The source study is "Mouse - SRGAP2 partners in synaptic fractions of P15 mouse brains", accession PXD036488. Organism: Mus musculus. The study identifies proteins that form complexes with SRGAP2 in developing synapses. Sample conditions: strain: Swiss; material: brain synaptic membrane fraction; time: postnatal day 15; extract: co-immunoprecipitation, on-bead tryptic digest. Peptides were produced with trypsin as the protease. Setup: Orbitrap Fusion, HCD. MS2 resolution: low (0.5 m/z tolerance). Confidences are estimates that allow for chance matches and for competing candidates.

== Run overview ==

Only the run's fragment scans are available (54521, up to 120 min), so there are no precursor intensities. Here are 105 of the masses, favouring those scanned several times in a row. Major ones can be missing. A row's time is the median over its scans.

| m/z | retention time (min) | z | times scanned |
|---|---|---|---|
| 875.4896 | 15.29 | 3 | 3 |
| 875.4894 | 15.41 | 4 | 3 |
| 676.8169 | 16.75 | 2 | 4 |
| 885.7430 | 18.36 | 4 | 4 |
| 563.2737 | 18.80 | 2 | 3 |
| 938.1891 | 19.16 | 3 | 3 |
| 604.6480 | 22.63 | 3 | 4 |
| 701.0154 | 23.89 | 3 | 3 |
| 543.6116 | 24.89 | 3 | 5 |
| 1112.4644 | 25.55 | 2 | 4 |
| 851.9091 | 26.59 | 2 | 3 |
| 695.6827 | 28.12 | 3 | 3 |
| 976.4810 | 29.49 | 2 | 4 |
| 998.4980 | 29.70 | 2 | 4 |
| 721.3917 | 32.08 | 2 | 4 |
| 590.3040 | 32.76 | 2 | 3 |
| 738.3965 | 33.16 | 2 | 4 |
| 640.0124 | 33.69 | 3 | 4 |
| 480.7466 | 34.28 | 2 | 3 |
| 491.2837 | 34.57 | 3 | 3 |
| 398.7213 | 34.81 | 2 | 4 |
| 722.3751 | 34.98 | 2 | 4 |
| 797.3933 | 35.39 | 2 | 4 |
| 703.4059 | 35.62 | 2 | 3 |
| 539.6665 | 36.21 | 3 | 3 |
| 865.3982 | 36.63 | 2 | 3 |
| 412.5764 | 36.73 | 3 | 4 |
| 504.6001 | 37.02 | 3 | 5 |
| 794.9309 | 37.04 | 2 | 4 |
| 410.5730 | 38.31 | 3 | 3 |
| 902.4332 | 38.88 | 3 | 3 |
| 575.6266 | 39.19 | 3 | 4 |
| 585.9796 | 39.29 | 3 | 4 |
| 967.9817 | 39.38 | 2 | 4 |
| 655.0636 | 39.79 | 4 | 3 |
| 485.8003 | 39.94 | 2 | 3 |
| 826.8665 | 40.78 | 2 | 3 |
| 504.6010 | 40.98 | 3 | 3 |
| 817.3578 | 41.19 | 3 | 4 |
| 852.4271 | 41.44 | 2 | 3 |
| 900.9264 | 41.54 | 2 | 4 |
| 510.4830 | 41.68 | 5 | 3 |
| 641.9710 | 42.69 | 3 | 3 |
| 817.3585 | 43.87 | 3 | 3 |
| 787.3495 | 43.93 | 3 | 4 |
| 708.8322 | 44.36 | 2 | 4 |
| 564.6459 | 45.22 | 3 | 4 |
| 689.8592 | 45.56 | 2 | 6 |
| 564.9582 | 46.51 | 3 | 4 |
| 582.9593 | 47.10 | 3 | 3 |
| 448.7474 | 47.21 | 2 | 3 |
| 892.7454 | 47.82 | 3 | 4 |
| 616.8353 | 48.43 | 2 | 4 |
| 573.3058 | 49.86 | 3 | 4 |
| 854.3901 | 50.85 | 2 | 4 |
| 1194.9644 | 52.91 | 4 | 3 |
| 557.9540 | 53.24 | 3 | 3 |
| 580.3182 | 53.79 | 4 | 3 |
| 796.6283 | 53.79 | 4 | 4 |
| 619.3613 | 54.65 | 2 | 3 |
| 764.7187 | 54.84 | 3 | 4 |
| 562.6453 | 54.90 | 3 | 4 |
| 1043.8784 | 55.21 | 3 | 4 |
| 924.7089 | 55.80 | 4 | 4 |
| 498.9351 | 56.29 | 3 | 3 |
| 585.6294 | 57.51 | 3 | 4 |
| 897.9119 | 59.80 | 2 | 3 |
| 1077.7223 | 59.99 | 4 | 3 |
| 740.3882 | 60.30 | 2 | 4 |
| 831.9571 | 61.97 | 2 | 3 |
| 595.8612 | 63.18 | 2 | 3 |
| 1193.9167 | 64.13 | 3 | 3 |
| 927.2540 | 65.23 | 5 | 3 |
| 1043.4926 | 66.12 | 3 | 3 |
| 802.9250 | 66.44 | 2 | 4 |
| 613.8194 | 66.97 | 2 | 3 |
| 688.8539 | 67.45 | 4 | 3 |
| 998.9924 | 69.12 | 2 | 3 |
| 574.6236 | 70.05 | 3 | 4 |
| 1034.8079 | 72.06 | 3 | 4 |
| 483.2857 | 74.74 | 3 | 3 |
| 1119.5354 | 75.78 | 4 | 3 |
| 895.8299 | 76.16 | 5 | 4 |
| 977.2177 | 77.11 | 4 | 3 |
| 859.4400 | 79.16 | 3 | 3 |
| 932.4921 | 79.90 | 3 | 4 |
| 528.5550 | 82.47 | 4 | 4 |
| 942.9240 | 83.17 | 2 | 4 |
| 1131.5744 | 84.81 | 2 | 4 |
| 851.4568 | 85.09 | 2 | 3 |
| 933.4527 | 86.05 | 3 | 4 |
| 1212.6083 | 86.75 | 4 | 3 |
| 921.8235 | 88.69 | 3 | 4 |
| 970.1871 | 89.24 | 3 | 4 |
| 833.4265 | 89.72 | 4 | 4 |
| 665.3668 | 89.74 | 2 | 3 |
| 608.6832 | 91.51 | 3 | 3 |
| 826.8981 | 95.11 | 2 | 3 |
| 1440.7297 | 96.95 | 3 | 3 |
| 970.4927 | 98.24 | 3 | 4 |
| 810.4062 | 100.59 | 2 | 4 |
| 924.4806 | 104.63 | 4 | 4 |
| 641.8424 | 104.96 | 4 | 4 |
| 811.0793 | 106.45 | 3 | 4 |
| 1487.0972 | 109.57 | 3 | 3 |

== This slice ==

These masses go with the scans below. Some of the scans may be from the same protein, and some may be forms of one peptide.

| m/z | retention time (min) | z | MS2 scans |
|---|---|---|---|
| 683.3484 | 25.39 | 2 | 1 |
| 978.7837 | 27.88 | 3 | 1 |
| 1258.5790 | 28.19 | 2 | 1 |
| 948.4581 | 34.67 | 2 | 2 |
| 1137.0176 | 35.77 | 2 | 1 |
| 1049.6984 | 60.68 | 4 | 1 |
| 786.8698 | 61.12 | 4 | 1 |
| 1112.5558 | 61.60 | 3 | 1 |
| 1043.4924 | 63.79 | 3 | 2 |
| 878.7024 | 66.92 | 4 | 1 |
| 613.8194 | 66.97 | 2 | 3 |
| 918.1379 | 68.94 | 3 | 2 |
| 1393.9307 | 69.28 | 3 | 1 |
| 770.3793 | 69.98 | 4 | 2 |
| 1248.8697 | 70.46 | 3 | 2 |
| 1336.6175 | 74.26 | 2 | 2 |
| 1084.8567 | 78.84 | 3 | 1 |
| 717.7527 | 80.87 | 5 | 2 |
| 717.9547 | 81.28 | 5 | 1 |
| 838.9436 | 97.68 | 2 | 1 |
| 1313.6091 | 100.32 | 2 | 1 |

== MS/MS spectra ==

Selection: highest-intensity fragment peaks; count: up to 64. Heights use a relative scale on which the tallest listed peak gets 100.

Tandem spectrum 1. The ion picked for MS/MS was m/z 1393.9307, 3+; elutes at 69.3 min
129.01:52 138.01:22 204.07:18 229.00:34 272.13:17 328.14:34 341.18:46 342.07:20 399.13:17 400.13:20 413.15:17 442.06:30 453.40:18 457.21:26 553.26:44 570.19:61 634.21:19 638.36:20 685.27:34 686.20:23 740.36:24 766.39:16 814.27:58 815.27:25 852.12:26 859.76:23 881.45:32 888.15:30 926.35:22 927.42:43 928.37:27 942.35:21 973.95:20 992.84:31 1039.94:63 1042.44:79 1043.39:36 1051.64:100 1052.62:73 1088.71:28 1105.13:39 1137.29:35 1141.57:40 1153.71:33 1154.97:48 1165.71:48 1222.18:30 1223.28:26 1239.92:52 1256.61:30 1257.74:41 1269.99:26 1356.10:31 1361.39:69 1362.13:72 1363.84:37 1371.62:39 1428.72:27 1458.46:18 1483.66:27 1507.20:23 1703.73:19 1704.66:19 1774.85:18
Possible sequences:
- VGAKGPQQDS(ph)DSDDGEALGGNPMVAGFQDDVDIEDQTHGK, 0.60
- VGAKGPQQDSDS(ph)DDGEALGGNPMVAGFQDDVDIEDQTHGK, 0.35
Localization is not certain.
What each peak is, assuming the first: 204.07 = y2; 341.18 = y3; 570.19 = y5; 685.27 = y6; 814.27 = y7; 927.42 = y8; 1042.44 = y9; 1141.57 = y10; 1256.61 = y11; 1371.62 = y12; 1703.73 = y15; 1774.85 = y16; 888.15 = y16 2+; 1051.64 = y19 2+; 1137.29 = y21 2+; 1165.71 = y22 2+; 1222.18 = y23 2+; 1257.74 = y24 2+; 413.15 = b5; 638.36 = b7; 766.39 = b8; 881.45 = b9; 926.35 = b18 2+; 1039.94 = b21 2+; 1088.71 = b22 2+; 553.26 = y5-NH3; 634.21 = b13-H3PO4 2+; 973.95 = b20-H2O 2+; 1105.13 = b23-H3PO4 2+; 1154.97 = b24-H3PO4 2+; 1356.10 = b28-H3PO4 2+; 129.01 = a2 or y1-H2O; 1361.39 = parent-H3PO4 3+; 815.27 = y7 isotope; 928.37 = y8 isotope; 1043.39 = y9 isotope; 1704.66 = y15 isotope

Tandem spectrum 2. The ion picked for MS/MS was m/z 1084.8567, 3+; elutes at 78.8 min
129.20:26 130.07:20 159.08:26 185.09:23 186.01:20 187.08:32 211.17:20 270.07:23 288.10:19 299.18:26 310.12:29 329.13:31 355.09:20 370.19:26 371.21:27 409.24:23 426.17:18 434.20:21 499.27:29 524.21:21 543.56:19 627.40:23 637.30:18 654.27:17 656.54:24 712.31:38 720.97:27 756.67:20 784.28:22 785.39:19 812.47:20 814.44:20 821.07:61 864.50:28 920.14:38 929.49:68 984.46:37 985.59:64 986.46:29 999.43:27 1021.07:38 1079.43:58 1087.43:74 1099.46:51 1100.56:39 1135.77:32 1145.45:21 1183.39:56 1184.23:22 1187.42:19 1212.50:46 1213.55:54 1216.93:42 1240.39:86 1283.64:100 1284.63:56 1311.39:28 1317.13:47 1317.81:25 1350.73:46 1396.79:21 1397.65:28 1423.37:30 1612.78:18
Possible sequences:
- RGDGLKTENDPQEAESELALDAEFLDVYK, 0.99
What each peak is: 310.12 = y2; 409.24 = y3; 524.21 = y4; 637.30 = y5; 784.28 = y6; 984.46 = y8; 1099.46 = y9; 1212.50 = y10; 1283.64 = y11; 1396.79 = y12; 1612.78 = y14; 329.13 = b3; 499.27 = b5; 627.40 = b6; 1183.39 = b11; 656.54 = b12 2+; 720.97 = b13 2+; 821.07 = b15 2+; 864.50 = b16 2+; 985.59 = b18 2+; 1021.07 = b19 2+; 1100.56 = y9 isotope; 1184.23 = b11 isotope; 1284.63 = y11 isotope

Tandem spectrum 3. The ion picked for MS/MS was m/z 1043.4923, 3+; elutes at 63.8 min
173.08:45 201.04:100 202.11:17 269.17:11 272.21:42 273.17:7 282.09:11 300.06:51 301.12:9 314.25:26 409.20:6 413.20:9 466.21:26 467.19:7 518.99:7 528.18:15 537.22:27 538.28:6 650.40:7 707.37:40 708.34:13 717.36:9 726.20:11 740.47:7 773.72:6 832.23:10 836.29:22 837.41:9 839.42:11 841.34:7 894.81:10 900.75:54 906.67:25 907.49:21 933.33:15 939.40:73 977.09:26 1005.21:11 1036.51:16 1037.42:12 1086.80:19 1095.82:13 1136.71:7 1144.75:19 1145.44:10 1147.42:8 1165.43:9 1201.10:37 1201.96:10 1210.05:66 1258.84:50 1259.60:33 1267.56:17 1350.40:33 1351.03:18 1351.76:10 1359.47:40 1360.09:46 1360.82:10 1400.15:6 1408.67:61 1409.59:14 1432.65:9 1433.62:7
Possible sequences:
- SLLPSDPMPSKNISLSS(ph)EEEAEGLAGHPR, 0.40
- SLLPSDPMPSKNISLS(ph)SEEEAEGLAGHPR, 0.30
- SLLPSDPMPSKNIS(ph)LSSEEEAEGLAGHPR, 0.25
Localization is not certain.
What each peak is, assuming the first: 272.21 = y2; 409.20 = y3; 466.21 = y4; 537.22 = y5; 269.17 = y5 2+; 650.40 = y6; 707.37 = y7; 836.29 = y8; 1036.51 = y10; 518.99 = y10 2+; 1165.43 = y11; 1144.75 = y21 2+; 1210.05 = y22 2+; 1258.84 = y23 2+; 839.42 = y23 3+; 1360.09 = y25 2+; 977.09 = y27 3+; 201.04 = b2; 314.25 = b3; 841.34 = b8; 1267.56 = b12; 1360.82 = b26 2+; 1351.76 = b26-H2O 2+; 173.08 = a2; 906.67 = y26-H3PO4 3+ or y25 3+; 933.33 = b18-H3PO4 2+ or y26-H2O 3+; 939.40 = y26 3+ or y18-H3PO4 2+; 1095.82 = y20 2+ or y21-H3PO4 2+; 467.19 = y4 isotope; 538.28 = y5 isotope; 708.34 = y7 isotope; 837.41 = y8 isotope; 1037.42 = y10 isotope

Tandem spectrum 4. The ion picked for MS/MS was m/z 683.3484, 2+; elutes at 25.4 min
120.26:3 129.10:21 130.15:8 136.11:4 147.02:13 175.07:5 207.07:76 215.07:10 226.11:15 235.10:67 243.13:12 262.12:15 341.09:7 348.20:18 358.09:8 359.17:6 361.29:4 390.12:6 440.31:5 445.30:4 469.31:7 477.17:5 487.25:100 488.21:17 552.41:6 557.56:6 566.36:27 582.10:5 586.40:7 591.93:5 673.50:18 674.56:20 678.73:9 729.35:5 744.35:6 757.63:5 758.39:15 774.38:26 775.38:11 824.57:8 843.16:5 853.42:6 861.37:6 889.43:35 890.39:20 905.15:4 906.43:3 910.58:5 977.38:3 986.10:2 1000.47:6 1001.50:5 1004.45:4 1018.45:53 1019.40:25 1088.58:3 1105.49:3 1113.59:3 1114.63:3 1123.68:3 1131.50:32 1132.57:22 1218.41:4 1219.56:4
Possible sequences:
- SFLEDTSVPKDK, 0.99
What each peak is: 147.02 = y1; 262.12 = y2; 390.12 = y3; 487.25 = y4; 586.40 = y5; 673.50 = y6; 774.38 = y7; 889.43 = y8; 445.30 = y8 2+; 1018.45 = y9; 1131.50 = y10; 566.36 = y10 2+; 235.10 = b2; 348.20 = b3; 477.17 = b4; 1219.56 = b11; 129.10 = y1-H2O; 469.31 = y4-H2O; 1000.47 = y9-H2O; 1113.59 = y10-H2O; 861.37 = b8-H2O; 207.07 = a2; 674.56 = parent-H2O 2+; 488.21 = y4 isotope; 775.38 = y7 isotope; 890.39 = y8 isotope; 1019.40 = y9 isotope; 1132.57 = y10 isotope

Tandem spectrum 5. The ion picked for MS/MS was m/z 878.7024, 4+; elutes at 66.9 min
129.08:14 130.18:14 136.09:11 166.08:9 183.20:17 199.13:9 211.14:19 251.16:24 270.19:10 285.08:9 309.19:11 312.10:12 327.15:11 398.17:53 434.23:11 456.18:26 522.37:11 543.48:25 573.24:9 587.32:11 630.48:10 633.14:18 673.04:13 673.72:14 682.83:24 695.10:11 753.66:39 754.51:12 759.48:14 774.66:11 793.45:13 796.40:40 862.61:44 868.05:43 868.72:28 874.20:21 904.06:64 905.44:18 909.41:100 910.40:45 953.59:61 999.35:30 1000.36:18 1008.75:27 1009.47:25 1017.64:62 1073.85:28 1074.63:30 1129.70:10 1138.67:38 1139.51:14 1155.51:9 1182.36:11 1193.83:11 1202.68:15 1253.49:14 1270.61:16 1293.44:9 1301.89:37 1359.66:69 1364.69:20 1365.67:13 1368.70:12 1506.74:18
Possible sequences:
- KFVEEYIPTQEIQVTSIHWNYKTTDDVVK as its M+1 isotope, 0.99
What each peak is: 905.44 = y8; 1368.70 = y11; 904.06 = y15 2+; 953.59 = y16 2+; 1017.64 = y17 2+; 1138.67 = y19 2+; 1202.68 = y20 2+; 1253.49 = y21 2+; 1301.89 = y22 2+; 868.05 = y22 3+; 796.40 = b6; 909.41 = b7; 1364.69 = b11; 682.83 = b11 2+; 129.08 = y1-H2O; 327.15 = y3-H2O; 1008.75 = y17-H2O 2+; 1129.70 = y19-H2O 2+; 1193.83 = y20-H2O 2+; 753.66 = y12 2+ or y19-H2O 3+; 759.48 = y7-H2O or y19 3+; 874.20 = parent-H2O 4+; 136.09 = immonium Y; 910.40 = b7 isotope; 1365.67 = b11 isotope

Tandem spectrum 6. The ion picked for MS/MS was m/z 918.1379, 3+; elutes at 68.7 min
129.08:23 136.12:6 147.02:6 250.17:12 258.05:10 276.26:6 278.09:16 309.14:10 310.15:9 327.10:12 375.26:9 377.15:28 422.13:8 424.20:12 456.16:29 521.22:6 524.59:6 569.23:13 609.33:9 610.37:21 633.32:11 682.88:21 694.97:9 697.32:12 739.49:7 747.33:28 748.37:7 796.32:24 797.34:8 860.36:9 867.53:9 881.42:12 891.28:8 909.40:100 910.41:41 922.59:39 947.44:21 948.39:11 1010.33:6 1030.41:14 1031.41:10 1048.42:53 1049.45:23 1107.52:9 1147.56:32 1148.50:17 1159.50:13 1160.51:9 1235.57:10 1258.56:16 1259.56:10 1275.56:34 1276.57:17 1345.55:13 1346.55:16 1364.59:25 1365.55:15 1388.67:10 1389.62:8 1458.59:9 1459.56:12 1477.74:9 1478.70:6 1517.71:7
Possible sequences:
- KFVEEYIPTQEIQVTSIHWNYK, 0.99
What each peak is: 147.02 = y1; 310.15 = y2; 424.20 = y3; 610.37 = y4; 747.33 = y5; 860.36 = y6; 947.44 = y7; 1048.42 = y8; 524.59 = y8 2+; 1147.56 = y9; 1275.56 = y10; 1388.67 = y11; 694.97 = y11 2+; 1517.71 = y12; 922.59 = y15 2+; 276.26 = b2; 375.26 = b3; 633.32 = b5; 796.32 = b6; 909.40 = b7; 1107.52 = b9; 1235.57 = b10; 1364.59 = b11; 682.88 = b11 2+; 1477.74 = b12; 739.49 = b12 2+; 129.08 = y1-H2O; 1030.41 = y8-H2O; 1258.56 = y10-NH3; 258.05 = b2-H2O; 891.28 = b7-H2O; 881.42 = a7; 136.12 = immonium Y; 748.37 = y5 isotope; 797.34 = b6 isotope; 910.41 = b7 isotope; 948.39 = y7 isotope; 1049.45 = y8 isotope; 1148.50 = y9 isotope; 1259.56 = y10-NH3 isotope; 1276.57 = y10 isotope; 1365.55 = b11 isotope; 1389.62 = y11 isotope; 1478.70 = b12 isotope

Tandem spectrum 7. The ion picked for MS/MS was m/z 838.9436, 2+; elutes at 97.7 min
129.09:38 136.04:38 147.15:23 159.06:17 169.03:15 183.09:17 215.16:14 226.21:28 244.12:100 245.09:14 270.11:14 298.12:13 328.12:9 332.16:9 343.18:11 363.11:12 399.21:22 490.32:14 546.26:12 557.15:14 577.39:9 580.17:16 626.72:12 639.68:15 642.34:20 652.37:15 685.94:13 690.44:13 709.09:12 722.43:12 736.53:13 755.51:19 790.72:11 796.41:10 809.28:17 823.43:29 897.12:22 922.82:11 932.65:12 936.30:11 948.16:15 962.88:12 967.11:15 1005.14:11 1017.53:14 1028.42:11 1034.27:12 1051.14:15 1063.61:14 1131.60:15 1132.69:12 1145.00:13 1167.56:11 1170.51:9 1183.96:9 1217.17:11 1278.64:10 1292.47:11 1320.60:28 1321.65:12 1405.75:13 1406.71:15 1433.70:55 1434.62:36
Possible sequences:
- (pyro)-QWTFNYVLRELPK, 0.99
What each peak is: 147.15 = y1; 244.12 = y2; 642.34 = y5; 755.51 = y6; 1131.60 = y9; 1278.64 = y10; 690.44 = y11 2+; 298.12 = b2; 399.21 = b3; 546.26 = b4; 823.43 = b6; 1320.60 = b10; 1433.70 = b11; 129.09 = y1-H2O; 226.21 = y2-H2O; 270.11 = a2; 1405.75 = a11; 1017.53 = y8 or b8-H2O; 136.04 = immonium Y; 159.06 = immonium W; 1132.69 = y9 isotope; 1321.65 = b10 isotope; 1434.62 = b11 isotope

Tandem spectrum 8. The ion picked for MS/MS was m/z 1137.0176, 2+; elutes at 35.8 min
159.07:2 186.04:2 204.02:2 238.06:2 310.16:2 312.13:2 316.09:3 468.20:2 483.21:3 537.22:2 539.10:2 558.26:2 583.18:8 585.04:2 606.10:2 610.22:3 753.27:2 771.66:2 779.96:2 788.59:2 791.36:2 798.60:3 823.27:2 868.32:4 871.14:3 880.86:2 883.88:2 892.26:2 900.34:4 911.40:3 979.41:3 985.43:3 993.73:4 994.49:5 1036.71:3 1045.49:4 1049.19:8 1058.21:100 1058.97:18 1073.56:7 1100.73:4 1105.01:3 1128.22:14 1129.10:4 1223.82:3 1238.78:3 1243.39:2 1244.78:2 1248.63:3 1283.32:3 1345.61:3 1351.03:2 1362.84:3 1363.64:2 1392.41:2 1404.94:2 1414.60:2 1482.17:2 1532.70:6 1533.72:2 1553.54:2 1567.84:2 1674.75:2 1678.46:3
Possible sequences:
- GTPPWSDGLTTDDSERPQEGK, 0.90
What each peak is: 204.02 = y2; 558.26 = y5; 1045.49 = y9; 1532.70 = y14; 1058.21 = y19 2+; 911.40 = b9; 186.04 = y2-H2O; 316.09 = y3-NH3; 1345.61 = y12-NH3; 1049.19 = y19-H2O 2+; 238.06 = b3-H2O; 994.49 = b10-H2O; 1128.22 = parent-H2O 2+; 1533.72 = y14 isotope

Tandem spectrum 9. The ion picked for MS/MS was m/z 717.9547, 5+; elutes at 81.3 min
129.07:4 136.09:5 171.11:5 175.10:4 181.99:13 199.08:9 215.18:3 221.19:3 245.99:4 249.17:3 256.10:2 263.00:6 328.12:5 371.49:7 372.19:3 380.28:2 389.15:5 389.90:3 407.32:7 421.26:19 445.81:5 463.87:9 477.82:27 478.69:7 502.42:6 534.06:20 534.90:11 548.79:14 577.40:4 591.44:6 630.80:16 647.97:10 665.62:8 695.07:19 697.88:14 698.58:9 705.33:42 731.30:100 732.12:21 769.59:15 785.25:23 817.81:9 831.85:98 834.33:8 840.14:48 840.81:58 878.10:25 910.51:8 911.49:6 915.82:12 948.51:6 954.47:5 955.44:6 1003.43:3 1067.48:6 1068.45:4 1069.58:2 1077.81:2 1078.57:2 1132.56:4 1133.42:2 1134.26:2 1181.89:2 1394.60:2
Possible sequences:
- DM(ox)GEHRVILPDDVRDFIEHLDRPPGSSYFR as its M+1 isotope, 0.99
What each peak is: 175.10 = y1; 407.32 = y7 2+; 910.51 = y8; 591.44 = y10 2+; 647.97 = y11 2+; 731.30 = y18 3+; 769.59 = y19 3+; 840.14 = y21 3+; 878.10 = y22 3+; 915.82 = y23 3+; 263.00 = b2; 954.47 = b8; 477.82 = b8 2+; 1067.48 = b9; 1394.60 = b12; 697.88 = b12 2+; 1077.81 = b18 2+; 840.81 = b21 3+; 421.26 = b7 2+ or a4; 534.06 = y9 2+ or b9 2+; 136.09 = immonium Y; 1068.45 = b9 isotope

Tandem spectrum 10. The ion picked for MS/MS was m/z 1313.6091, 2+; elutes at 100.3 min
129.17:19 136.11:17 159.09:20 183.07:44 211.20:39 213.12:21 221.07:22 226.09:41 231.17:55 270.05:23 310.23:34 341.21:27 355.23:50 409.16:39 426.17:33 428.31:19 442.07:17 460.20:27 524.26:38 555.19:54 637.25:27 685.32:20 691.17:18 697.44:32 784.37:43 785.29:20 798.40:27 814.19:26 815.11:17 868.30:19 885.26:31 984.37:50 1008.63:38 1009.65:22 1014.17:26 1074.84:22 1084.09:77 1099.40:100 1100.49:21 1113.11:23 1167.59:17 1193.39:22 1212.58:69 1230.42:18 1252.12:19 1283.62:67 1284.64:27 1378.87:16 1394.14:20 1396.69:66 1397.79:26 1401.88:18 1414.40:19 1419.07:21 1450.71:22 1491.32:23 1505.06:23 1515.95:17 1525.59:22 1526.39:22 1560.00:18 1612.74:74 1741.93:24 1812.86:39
Compared with scan 2, the neutral mass is about 626.34 Da lighter. Shared peaks include scan 2's y5, y6, y8, y9, y10, y11, y12 and y14.
Possible sequences:
- TENDPQEAESELALDAEFLDVYK, 0.99
What each peak is: 310.23 = y2; 409.16 = y3; 524.26 = y4; 637.25 = y5; 784.37 = y6; 984.37 = y8; 1099.40 = y9; 1212.58 = y10; 1283.62 = y11; 1396.69 = y12; 1525.59 = y13; 1612.74 = y14; 1741.93 = y15; 1812.86 = y16; 1084.09 = y19 2+; 231.17 = b2; 460.20 = b4; 685.32 = b6; 814.19 = b7; 885.26 = b8; 1230.42 = b11; 1414.40 = b13; 213.12 = b2-H2O; 442.07 = b4-H2O; 868.30 = b8-NH3; 136.11 = immonium Y; 785.29 = y6 isotope; 815.11 = b7 isotope; 1100.49 = y9 isotope; 1284.64 = y11 isotope; 1397.79 = y12 isotope; 1526.39 = y13 isotope

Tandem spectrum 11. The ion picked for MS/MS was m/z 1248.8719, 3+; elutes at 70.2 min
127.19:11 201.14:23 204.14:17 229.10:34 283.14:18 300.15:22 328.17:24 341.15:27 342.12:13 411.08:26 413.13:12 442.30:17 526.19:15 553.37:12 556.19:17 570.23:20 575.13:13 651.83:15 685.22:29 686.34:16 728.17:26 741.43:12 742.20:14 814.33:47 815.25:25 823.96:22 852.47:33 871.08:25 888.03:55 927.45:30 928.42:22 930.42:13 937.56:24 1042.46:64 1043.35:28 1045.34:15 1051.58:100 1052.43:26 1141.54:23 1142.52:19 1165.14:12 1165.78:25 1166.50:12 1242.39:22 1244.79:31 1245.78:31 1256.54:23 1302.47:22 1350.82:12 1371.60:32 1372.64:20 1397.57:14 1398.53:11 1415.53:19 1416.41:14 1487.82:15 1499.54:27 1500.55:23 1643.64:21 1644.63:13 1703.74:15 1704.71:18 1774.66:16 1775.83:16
Possible sequences:
- GPQQDSDSDDGEALGGNPMVAGFQDDVDIEDQTHGK, 0.99
What each peak is: 204.14 = y2; 341.15 = y3; 442.30 = y4; 570.23 = y5; 685.22 = y6; 814.33 = y7; 927.45 = y8; 1042.46 = y9; 1141.54 = y10; 1256.54 = y11; 1371.60 = y12; 1499.54 = y13; 823.96 = y14 2+; 1703.74 = y15; 852.47 = y15 2+; 1774.66 = y16; 888.03 = y16 2+; 937.56 = y17 2+; 1051.58 = y19 2+; 1165.78 = y22 2+; 1350.82 = y26 2+; 283.14 = b3; 411.08 = b4; 526.19 = b5; 728.17 = b7; 930.42 = b9; 1045.34 = b10; 1302.47 = b13; 651.83 = b13 2+; 1415.53 = b14; 1643.64 = b17; 871.08 = b18 2+; 1244.79 = b25 2+; 1397.57 = b14-H2O; 686.34 = y6 isotope; 928.42 = y8 isotope; 1043.35 = y9 isotope; 1142.52 = y10 isotope; 1372.64 = y12 isotope; 1416.41 = b14 isotope; 1500.55 = y13 isotope; 1644.63 = b17 isotope; 1704.71 = y15 isotope; 1775.83 = y16 isotope

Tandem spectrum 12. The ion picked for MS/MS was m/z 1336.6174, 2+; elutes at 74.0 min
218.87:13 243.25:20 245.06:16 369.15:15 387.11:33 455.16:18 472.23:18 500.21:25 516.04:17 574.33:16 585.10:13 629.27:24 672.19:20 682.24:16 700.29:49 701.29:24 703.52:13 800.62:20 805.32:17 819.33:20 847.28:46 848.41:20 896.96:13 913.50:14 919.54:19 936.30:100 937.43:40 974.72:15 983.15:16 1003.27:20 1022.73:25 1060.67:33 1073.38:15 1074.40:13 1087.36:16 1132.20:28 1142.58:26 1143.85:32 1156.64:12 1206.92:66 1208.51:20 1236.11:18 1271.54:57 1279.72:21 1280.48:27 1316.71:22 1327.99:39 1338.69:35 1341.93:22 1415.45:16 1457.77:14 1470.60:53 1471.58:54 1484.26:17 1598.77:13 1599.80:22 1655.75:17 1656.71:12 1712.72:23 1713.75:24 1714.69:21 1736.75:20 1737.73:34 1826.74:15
Possible sequences:
- AADELEAFLGGGAPGSRHPGGGDYEEL, 0.99
What each peak is: 936.30 = y9; 1073.38 = y10; 1316.71 = y12; 1470.60 = y14; 1598.77 = y16; 1655.75 = y17; 1712.72 = y18; 913.50 = y19 2+; 1022.73 = y21 2+; 1143.85 = y23 2+; 1208.51 = y24 2+; 387.11 = b4; 500.21 = b5; 629.27 = b6; 700.29 = b7; 847.28 = b8; 1599.80 = b17; 1736.75 = b18; 1060.67 = b23 2+; 369.15 = b4-H2O; 682.24 = b7-H2O; 1338.69 = b15-H2O; 472.23 = a5; 672.19 = a7; 819.33 = a8; 1271.54 = b26 2+ or a14; 1327.99 = parent-H2O 2+; 701.29 = b7 isotope; 848.41 = b8 isotope; 937.43 = y9 isotope; 1471.58 = y14 isotope; 1656.71 = y17 isotope; 1713.75 = y18 isotope

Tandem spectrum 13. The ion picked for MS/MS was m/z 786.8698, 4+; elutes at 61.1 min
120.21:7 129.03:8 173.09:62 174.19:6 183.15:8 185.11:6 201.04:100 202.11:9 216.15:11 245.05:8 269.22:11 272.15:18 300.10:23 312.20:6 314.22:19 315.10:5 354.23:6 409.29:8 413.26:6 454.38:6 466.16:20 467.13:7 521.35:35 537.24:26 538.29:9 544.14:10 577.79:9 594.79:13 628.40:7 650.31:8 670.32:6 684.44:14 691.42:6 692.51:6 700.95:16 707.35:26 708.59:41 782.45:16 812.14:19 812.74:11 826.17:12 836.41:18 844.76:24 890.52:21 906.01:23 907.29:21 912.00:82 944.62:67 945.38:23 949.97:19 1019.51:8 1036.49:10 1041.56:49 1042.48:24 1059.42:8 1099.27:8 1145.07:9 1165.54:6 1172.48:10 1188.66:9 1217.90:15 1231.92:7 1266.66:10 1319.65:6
Possible sequences:
- SLLPSDPM(ox)PSKNISLS(ph)SEEEAEGLAGHPR, 0.50
- SLLPSDPM(ox)PSKNIS(ph)LSSEEEAEGLAGHPR, 0.25
- SLLPSDPM(ox)PSKNISLSS(ph)EEEAEGLAGHPR, 0.10
Localization is not certain.
What each peak is, assuming the first: 272.15 = y2; 409.29 = y3; 466.16 = y4; 537.24 = y5; 269.22 = y5 2+; 650.31 = y6; 707.35 = y7; 354.23 = y7 2+; 836.41 = y8; 907.29 = y9; 454.38 = y9 2+; 1036.49 = y10; 1165.54 = y11; 691.42 = y13 2+; 1266.66 = y23 2+; 844.76 = y23 3+; 944.62 = y26 3+; 201.04 = b2; 314.22 = b3; 1041.56 = b10; 521.35 = b10 2+; 1019.51 = y10-NH3; 183.15 = b2-H2O; 1319.65 = b26-H3PO4 2+; 173.09 = a2; 912.00 = y25 3+ or y26-H3PO4 3+; 1217.90 = y22 2+ or y23-H3PO4 2+; 467.13 = y4 isotope; 538.29 = y5 isotope; 1042.48 = b10 isotope

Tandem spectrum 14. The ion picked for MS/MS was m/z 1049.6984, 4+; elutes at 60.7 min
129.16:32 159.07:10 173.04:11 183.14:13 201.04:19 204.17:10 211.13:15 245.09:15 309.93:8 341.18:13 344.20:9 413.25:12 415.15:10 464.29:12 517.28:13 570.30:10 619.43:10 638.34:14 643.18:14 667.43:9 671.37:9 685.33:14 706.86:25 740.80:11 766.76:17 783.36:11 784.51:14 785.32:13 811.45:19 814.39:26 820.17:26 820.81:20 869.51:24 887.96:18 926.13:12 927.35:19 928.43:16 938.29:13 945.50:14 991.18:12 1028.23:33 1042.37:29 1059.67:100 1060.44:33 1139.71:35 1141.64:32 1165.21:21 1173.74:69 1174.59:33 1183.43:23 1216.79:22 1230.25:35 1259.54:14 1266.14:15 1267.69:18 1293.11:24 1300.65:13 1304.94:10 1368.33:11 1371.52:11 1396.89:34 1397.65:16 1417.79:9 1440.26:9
Possible sequences:
- VGAKGPQQDS(ph)DSDDGEALGGNPM(ox)VAGFQDDVDIEDQTHGK, 0.45
- VGAKGPQQDSDS(ph)DDGEALGGNPM(ox)VAGFQDDVDIEDQTHGK, 0.40
Localization is not certain.
What each peak is, assuming the first: 204.17 = y2; 341.18 = y3; 570.30 = y5; 685.33 = y6; 814.39 = y7; 927.35 = y8; 464.29 = y8 2+; 1042.37 = y9; 1141.64 = y10; 1371.52 = y12; 887.96 = y16 2+; 1059.67 = y19 2+; 1173.74 = y22 2+; 1230.25 = y23 2+; 413.25 = b5; 638.34 = b7; 740.80 = b14 2+; 869.51 = b17 2+; 926.13 = b18 2+; 991.18 = b21-H3PO4 2+; 129.16 = a2 or y1-H2O

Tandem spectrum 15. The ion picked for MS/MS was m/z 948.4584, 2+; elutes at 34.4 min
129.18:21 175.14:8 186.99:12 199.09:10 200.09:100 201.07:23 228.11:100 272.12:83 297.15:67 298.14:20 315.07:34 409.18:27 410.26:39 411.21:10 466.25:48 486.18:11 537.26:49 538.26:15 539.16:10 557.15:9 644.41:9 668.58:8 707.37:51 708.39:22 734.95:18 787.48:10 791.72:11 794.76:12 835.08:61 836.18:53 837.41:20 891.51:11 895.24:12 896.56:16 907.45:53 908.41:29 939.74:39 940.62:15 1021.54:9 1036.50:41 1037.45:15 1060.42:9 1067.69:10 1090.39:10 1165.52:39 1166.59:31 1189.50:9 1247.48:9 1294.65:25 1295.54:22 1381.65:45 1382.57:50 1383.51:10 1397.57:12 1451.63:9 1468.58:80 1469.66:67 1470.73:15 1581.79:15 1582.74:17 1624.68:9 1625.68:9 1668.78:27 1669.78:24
Possible sequences:
- NISLSSEEEAEGLAGHPR, 0.99
What each peak is: 175.14 = y1; 272.12 = y2; 409.18 = y3; 466.25 = y4; 537.26 = y5; 707.37 = y7; 907.45 = y9; 1036.50 = y10; 1165.52 = y11; 1294.65 = y12; 1381.65 = y13; 1468.58 = y14; 734.95 = y14 2+; 1581.79 = y15; 1668.78 = y16; 835.08 = y16 2+; 891.51 = y17 2+; 228.11 = b2; 315.07 = b3; 1060.42 = b10; 1189.50 = b11; 1624.68 = b16; 1451.63 = y14-NH3; 297.15 = b3-H2O; 410.26 = b4-H2O; 200.09 = a2; 939.74 = parent-H2O 2+; 538.26 = y5 isotope; 708.39 = y7 isotope; 908.41 = y9 isotope; 1037.45 = y10 isotope; 1166.59 = y11 isotope; 1295.54 = y12 isotope; 1469.66 = y14 isotope; 1582.74 = y15 isotope; 1625.68 = b16 isotope; 1669.78 = y16 isotope

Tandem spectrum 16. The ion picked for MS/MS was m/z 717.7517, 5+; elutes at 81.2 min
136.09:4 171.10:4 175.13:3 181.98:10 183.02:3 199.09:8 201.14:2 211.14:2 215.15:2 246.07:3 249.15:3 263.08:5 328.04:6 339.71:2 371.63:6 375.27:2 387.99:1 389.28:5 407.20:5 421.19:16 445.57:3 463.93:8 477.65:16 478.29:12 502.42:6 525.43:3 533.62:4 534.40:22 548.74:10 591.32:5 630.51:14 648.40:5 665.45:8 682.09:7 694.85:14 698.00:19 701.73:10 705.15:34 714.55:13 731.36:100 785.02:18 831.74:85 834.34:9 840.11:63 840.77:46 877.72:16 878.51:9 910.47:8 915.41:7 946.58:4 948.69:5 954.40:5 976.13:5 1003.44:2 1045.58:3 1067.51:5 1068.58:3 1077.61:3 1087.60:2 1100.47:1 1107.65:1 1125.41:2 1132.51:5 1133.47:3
Possible sequences:
- DM(ox)GEHRVILPDDVRDFIEHLDRPPGSSYFR, 0.90
What each peak is: 175.13 = y1; 407.20 = y7 2+; 910.47 = y8; 591.32 = y10 2+; 731.36 = y18 3+; 840.11 = y21 3+; 263.08 = b2; 371.63 = b6 2+; 954.40 = b8; 477.65 = b8 2+; 1067.51 = b9; 534.40 = b9 2+; 698.00 = b12 2+; 1077.61 = b18 2+; 421.19 = b7 2+ or a4; 136.09 = immonium Y; 1068.58 = b9 isotope

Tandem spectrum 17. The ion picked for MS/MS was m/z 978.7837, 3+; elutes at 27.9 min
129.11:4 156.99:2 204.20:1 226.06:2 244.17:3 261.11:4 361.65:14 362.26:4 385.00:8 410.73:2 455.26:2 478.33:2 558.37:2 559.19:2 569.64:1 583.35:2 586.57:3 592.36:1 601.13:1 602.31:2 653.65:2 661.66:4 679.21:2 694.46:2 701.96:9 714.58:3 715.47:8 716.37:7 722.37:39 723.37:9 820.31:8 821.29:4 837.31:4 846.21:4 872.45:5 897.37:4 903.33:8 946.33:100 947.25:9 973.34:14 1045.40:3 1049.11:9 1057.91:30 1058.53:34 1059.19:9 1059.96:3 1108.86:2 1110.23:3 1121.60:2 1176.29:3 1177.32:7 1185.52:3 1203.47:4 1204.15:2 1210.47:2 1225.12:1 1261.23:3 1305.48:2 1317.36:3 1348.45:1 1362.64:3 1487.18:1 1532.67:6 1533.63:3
Relative to scan 8, the neutral mass is about 661.31 Da heavier. The peaks in common include that scan's y2, y5, y9, y14 and y19 2+.
Possible sequences:
- RAPTRGT(ph)PPWSDGLTTDDSERPQEGK, 0.80
- RAPT(ph)RGTPPWSDGLTTDDSERPQEGK, 0.05
Localization is not certain.
What each peak is, assuming the first: 204.20 = y2; 558.37 = y5; 714.58 = y6; 1045.40 = y9; 1362.64 = y12; 1532.67 = y14; 1057.91 = y19 2+; 1177.32 = y21 2+; 903.33 = y24 3+; 820.31 = b7; 701.96 = b12 2+; 1049.11 = y19-H2O 2+; 722.37 = b7-H3PO4; 361.65 = b7-H3PO4 2+; 1317.36 = b24-H3PO4 2+; 946.33 = parent-H3PO4 3+; 723.37 = b7-H3PO4 isotope; 821.29 = b7 isotope; 1533.63 = y14 isotope

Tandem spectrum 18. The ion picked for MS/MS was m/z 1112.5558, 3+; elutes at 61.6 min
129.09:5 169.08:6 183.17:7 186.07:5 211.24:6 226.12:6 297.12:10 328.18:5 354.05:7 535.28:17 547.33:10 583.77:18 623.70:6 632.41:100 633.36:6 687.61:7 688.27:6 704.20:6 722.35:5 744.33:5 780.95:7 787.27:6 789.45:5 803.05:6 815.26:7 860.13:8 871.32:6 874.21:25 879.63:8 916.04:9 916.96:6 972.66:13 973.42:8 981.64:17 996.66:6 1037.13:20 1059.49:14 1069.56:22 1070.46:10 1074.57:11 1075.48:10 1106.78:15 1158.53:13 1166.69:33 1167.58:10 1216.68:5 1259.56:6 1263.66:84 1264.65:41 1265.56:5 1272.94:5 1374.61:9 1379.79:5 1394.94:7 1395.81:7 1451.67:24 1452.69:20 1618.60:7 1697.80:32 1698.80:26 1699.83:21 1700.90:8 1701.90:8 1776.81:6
Possible sequences:
- FPVREDLSDVTDEDTGPAQPPPPSKLPGAFR, 0.99
What each peak is: 226.12 = y4 2+; 547.33 = y5; 1069.56 = y10; 535.28 = y10 2+; 1166.69 = y11; 583.77 = y11 2+; 1263.66 = y12; 632.41 = y12 2+; 981.64 = y19 2+; 744.33 = b6; 1059.49 = b9; 1158.53 = b10; 1259.56 = b11; 1374.61 = b12; 1618.60 = b14; 1776.81 = b16; 1037.13 = b19 2+; 972.66 = y9 or y19-H2O 2+; 1106.78 = parent-H2O 3+; 1070.46 = y10 isotope; 1167.58 = y11 isotope; 1264.65 = y12 isotope

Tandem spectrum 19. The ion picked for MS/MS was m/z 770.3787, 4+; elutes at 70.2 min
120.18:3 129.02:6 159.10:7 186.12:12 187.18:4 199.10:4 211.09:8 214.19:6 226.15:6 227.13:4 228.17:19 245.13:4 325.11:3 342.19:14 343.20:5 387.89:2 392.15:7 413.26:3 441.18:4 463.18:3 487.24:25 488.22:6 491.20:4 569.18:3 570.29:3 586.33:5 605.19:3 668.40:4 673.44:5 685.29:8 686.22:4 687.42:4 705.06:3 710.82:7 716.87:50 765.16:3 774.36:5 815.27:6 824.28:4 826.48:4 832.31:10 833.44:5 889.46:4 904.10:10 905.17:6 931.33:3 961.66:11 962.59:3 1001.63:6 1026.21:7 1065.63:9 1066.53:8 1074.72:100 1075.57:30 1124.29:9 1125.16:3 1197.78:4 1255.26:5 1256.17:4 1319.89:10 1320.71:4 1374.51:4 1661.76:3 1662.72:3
Against scan 4, the neutral mass is about 1712.80 Da heavier. Recurring here: that scan's y4, y5, y6, y7 and y8.
Possible sequences:
- VQNVEDFVPEDGLDRSFLEDTSVPKDK, 0.99
What each peak is: 487.24 = y4; 586.33 = y5; 673.44 = y6; 774.36 = y7; 387.89 = y7 2+; 889.46 = y8; 904.10 = y16 2+; 961.66 = y17 2+; 1026.21 = y18 2+; 1074.72 = y19 2+; 716.87 = y19 3+; 1124.29 = y20 2+; 1197.78 = y21 2+; 1255.26 = y22 2+; 1319.89 = y23 2+; 228.17 = b2; 342.19 = b3; 441.18 = b4; 570.29 = b5; 685.29 = b6; 832.31 = b7; 931.33 = b8; 129.02 = y1-H2O; 245.13 = y2-NH3; 1065.63 = y19-H2O 2+; 211.09 = b2-NH3; 325.11 = b3-NH3; 815.27 = b7-NH3; 413.26 = a4; 120.18 = immonium F; 488.22 = y4 isotope; 686.22 = b6 isotope; 833.44 = b7 isotope

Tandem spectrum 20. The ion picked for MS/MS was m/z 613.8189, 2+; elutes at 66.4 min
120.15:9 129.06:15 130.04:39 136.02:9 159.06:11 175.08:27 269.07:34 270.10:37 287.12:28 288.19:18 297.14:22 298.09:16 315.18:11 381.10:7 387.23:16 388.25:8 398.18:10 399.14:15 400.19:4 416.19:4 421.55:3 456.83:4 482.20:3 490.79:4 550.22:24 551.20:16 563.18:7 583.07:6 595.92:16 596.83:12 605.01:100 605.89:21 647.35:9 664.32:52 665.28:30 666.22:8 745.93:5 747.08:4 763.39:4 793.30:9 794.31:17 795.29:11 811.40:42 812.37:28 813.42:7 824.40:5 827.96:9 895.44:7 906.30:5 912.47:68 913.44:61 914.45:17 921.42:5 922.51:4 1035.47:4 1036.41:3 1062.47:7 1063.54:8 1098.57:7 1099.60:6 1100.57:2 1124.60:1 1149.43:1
Possible sequences:
- QWTFNYVLR, 0.99
What each peak is: 175.08 = y1; 288.19 = y2; 387.23 = y3; 550.22 = y4; 664.32 = y5; 811.40 = y6; 912.47 = y7; 456.83 = y7 2+; 1098.57 = y8; 315.18 = b2; 416.19 = b3; 563.18 = b4; 270.10 = y2-H2O; 647.35 = y5-NH3; 794.31 = y6-NH3; 895.44 = y7-NH3; 297.14 = b2-H2O; 398.18 = b3-H2O; 399.14 = b3-NH3; 921.42 = b7-H2O; 1035.47 = b8-NH3; 287.12 = a2; 605.01 = parent-H2O 2+; 120.15 = immonium F; 136.02 = immonium Y; 159.06 = immonium W; 400.19 = b3-NH3 isotope; 812.37 = y6 isotope; 1036.41 = b8-NH3 isotope; 1099.60 = y8 isotope

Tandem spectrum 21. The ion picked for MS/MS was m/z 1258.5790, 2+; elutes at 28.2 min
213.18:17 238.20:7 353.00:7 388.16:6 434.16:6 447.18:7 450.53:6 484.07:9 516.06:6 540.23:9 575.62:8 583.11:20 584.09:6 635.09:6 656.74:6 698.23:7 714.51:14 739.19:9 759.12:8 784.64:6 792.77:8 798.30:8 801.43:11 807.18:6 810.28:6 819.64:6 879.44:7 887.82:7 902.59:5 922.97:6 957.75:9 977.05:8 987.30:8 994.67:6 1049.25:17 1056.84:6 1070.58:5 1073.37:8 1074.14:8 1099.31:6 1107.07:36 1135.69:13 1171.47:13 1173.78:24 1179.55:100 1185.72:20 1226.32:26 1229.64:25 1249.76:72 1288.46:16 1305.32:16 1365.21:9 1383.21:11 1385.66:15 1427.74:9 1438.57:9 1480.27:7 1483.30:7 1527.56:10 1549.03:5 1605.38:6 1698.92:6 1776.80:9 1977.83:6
Compared with scan 8, this peptide measures about 243.12 Da heavier. Moved by the same mass, divided by the ion's charge: scan 8's y2 to 447.18 (y4 here), y5 to 801.43 (y7 here), y9 to 1288.46 (y11 here), y19 2+ to 1179.55 (y21 2+ here).
Possible sequences:
- GTPPWSDGLTTDDSERPQEGKDK, 0.99
What each peak is: 447.18 = y4; 801.43 = y7; 957.75 = y8; 1173.78 = y10; 1288.46 = y11; 1977.83 = y18; 1179.55 = y21 2+; 798.30 = b8; 1185.72 = b22 2+; 784.64 = y7-NH3; 1385.66 = y12-H2O; 238.20 = b3-H2O; 994.67 = b10-H2O; 1698.92 = b16-NH3; 1249.76 = parent-H2O 2+

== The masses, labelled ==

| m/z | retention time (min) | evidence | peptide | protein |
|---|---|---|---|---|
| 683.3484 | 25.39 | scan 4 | SFLEDTSVPKDK | Rabl6 |
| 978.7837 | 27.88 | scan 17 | RAPTRGT(ph)PPWSDGLTTDDSERPQEGK (site uncertain) | Rabl6 |
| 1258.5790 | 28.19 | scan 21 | GTPPWSDGLTTDDSERPQEGKDK | Rabl6 |
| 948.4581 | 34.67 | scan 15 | NISLSSEEEAEGLAGHPR | Rabl6 |
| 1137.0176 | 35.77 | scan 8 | GTPPWSDGLTTDDSERPQEGK | Rabl6 |
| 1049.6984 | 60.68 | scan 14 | VGAKGPQQDS(ph)DSDDGEALGGNPM(ox)VAGFQDDVDIEDQTHGK (site uncertain) | Rabl6 |
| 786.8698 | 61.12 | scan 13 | SLLPSDPM(ox)PSKNISLS(ph)SEEEAEGLAGHPR (site uncertain) | Rabl6 |
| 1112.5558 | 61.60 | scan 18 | FPVREDLSDVTDEDTGPAQPPPPSKLPGAFR | Rabl6 |
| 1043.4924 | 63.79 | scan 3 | SLLPSDPMPSKNISLSS(ph)EEEAEGLAGHPR (site uncertain) | Rabl6 |
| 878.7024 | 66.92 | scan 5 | KFVEEYIPTQEIQVTSIHWNYKTTDDVVK as its M+1 isotope | Rabl6 |
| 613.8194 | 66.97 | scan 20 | QWTFNYVLR | Rabl6 |
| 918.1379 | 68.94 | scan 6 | KFVEEYIPTQEIQVTSIHWNYK | Rabl6 |
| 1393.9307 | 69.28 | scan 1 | VGAKGPQQDS(ph)DSDDGEALGGNPMVAGFQDDVDIEDQTHGK (site uncertain) | Rabl6 |
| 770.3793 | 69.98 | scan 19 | VQNVEDFVPEDGLDRSFLEDTSVPKDK | Rabl6 |
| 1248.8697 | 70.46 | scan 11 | GPQQDSDSDDGEALGGNPMVAGFQDDVDIEDQTHGK | Rabl6 |
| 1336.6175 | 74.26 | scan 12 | AADELEAFLGGGAPGSRHPGGGDYEEL | Rabl6 |
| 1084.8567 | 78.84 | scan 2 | RGDGLKTENDPQEAESELALDAEFLDVYK | Rabl6 |
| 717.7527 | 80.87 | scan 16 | DM(ox)GEHRVILPDDVRDFIEHLDRPPGSSYFR | Rabl6 |
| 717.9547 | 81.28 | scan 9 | DM(ox)GEHRVILPDDVRDFIEHLDRPPGSSYFR as its M+1 isotope | Rabl6 |
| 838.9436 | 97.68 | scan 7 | (pyro)-QWTFNYVLRELPK | Rabl6 |
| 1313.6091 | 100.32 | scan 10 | TENDPQEAESELALDAEFLDVYK | Rabl6 |

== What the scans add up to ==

- Scans 1, 2, 3, 4, 5, 6, 7, 8, 9, 10, 11, 12, 13, 14, 15, 16, 17, 18, 19, 20 and 21: 18 peptides of Rab-like protein 6 (Rabl6, Q5U3K5). These scans cover residues 67-95, 110-138, 152-164, 179-208, 399-425, 427-495, 520-547, 587-617 and 699-725 of its 725 residues.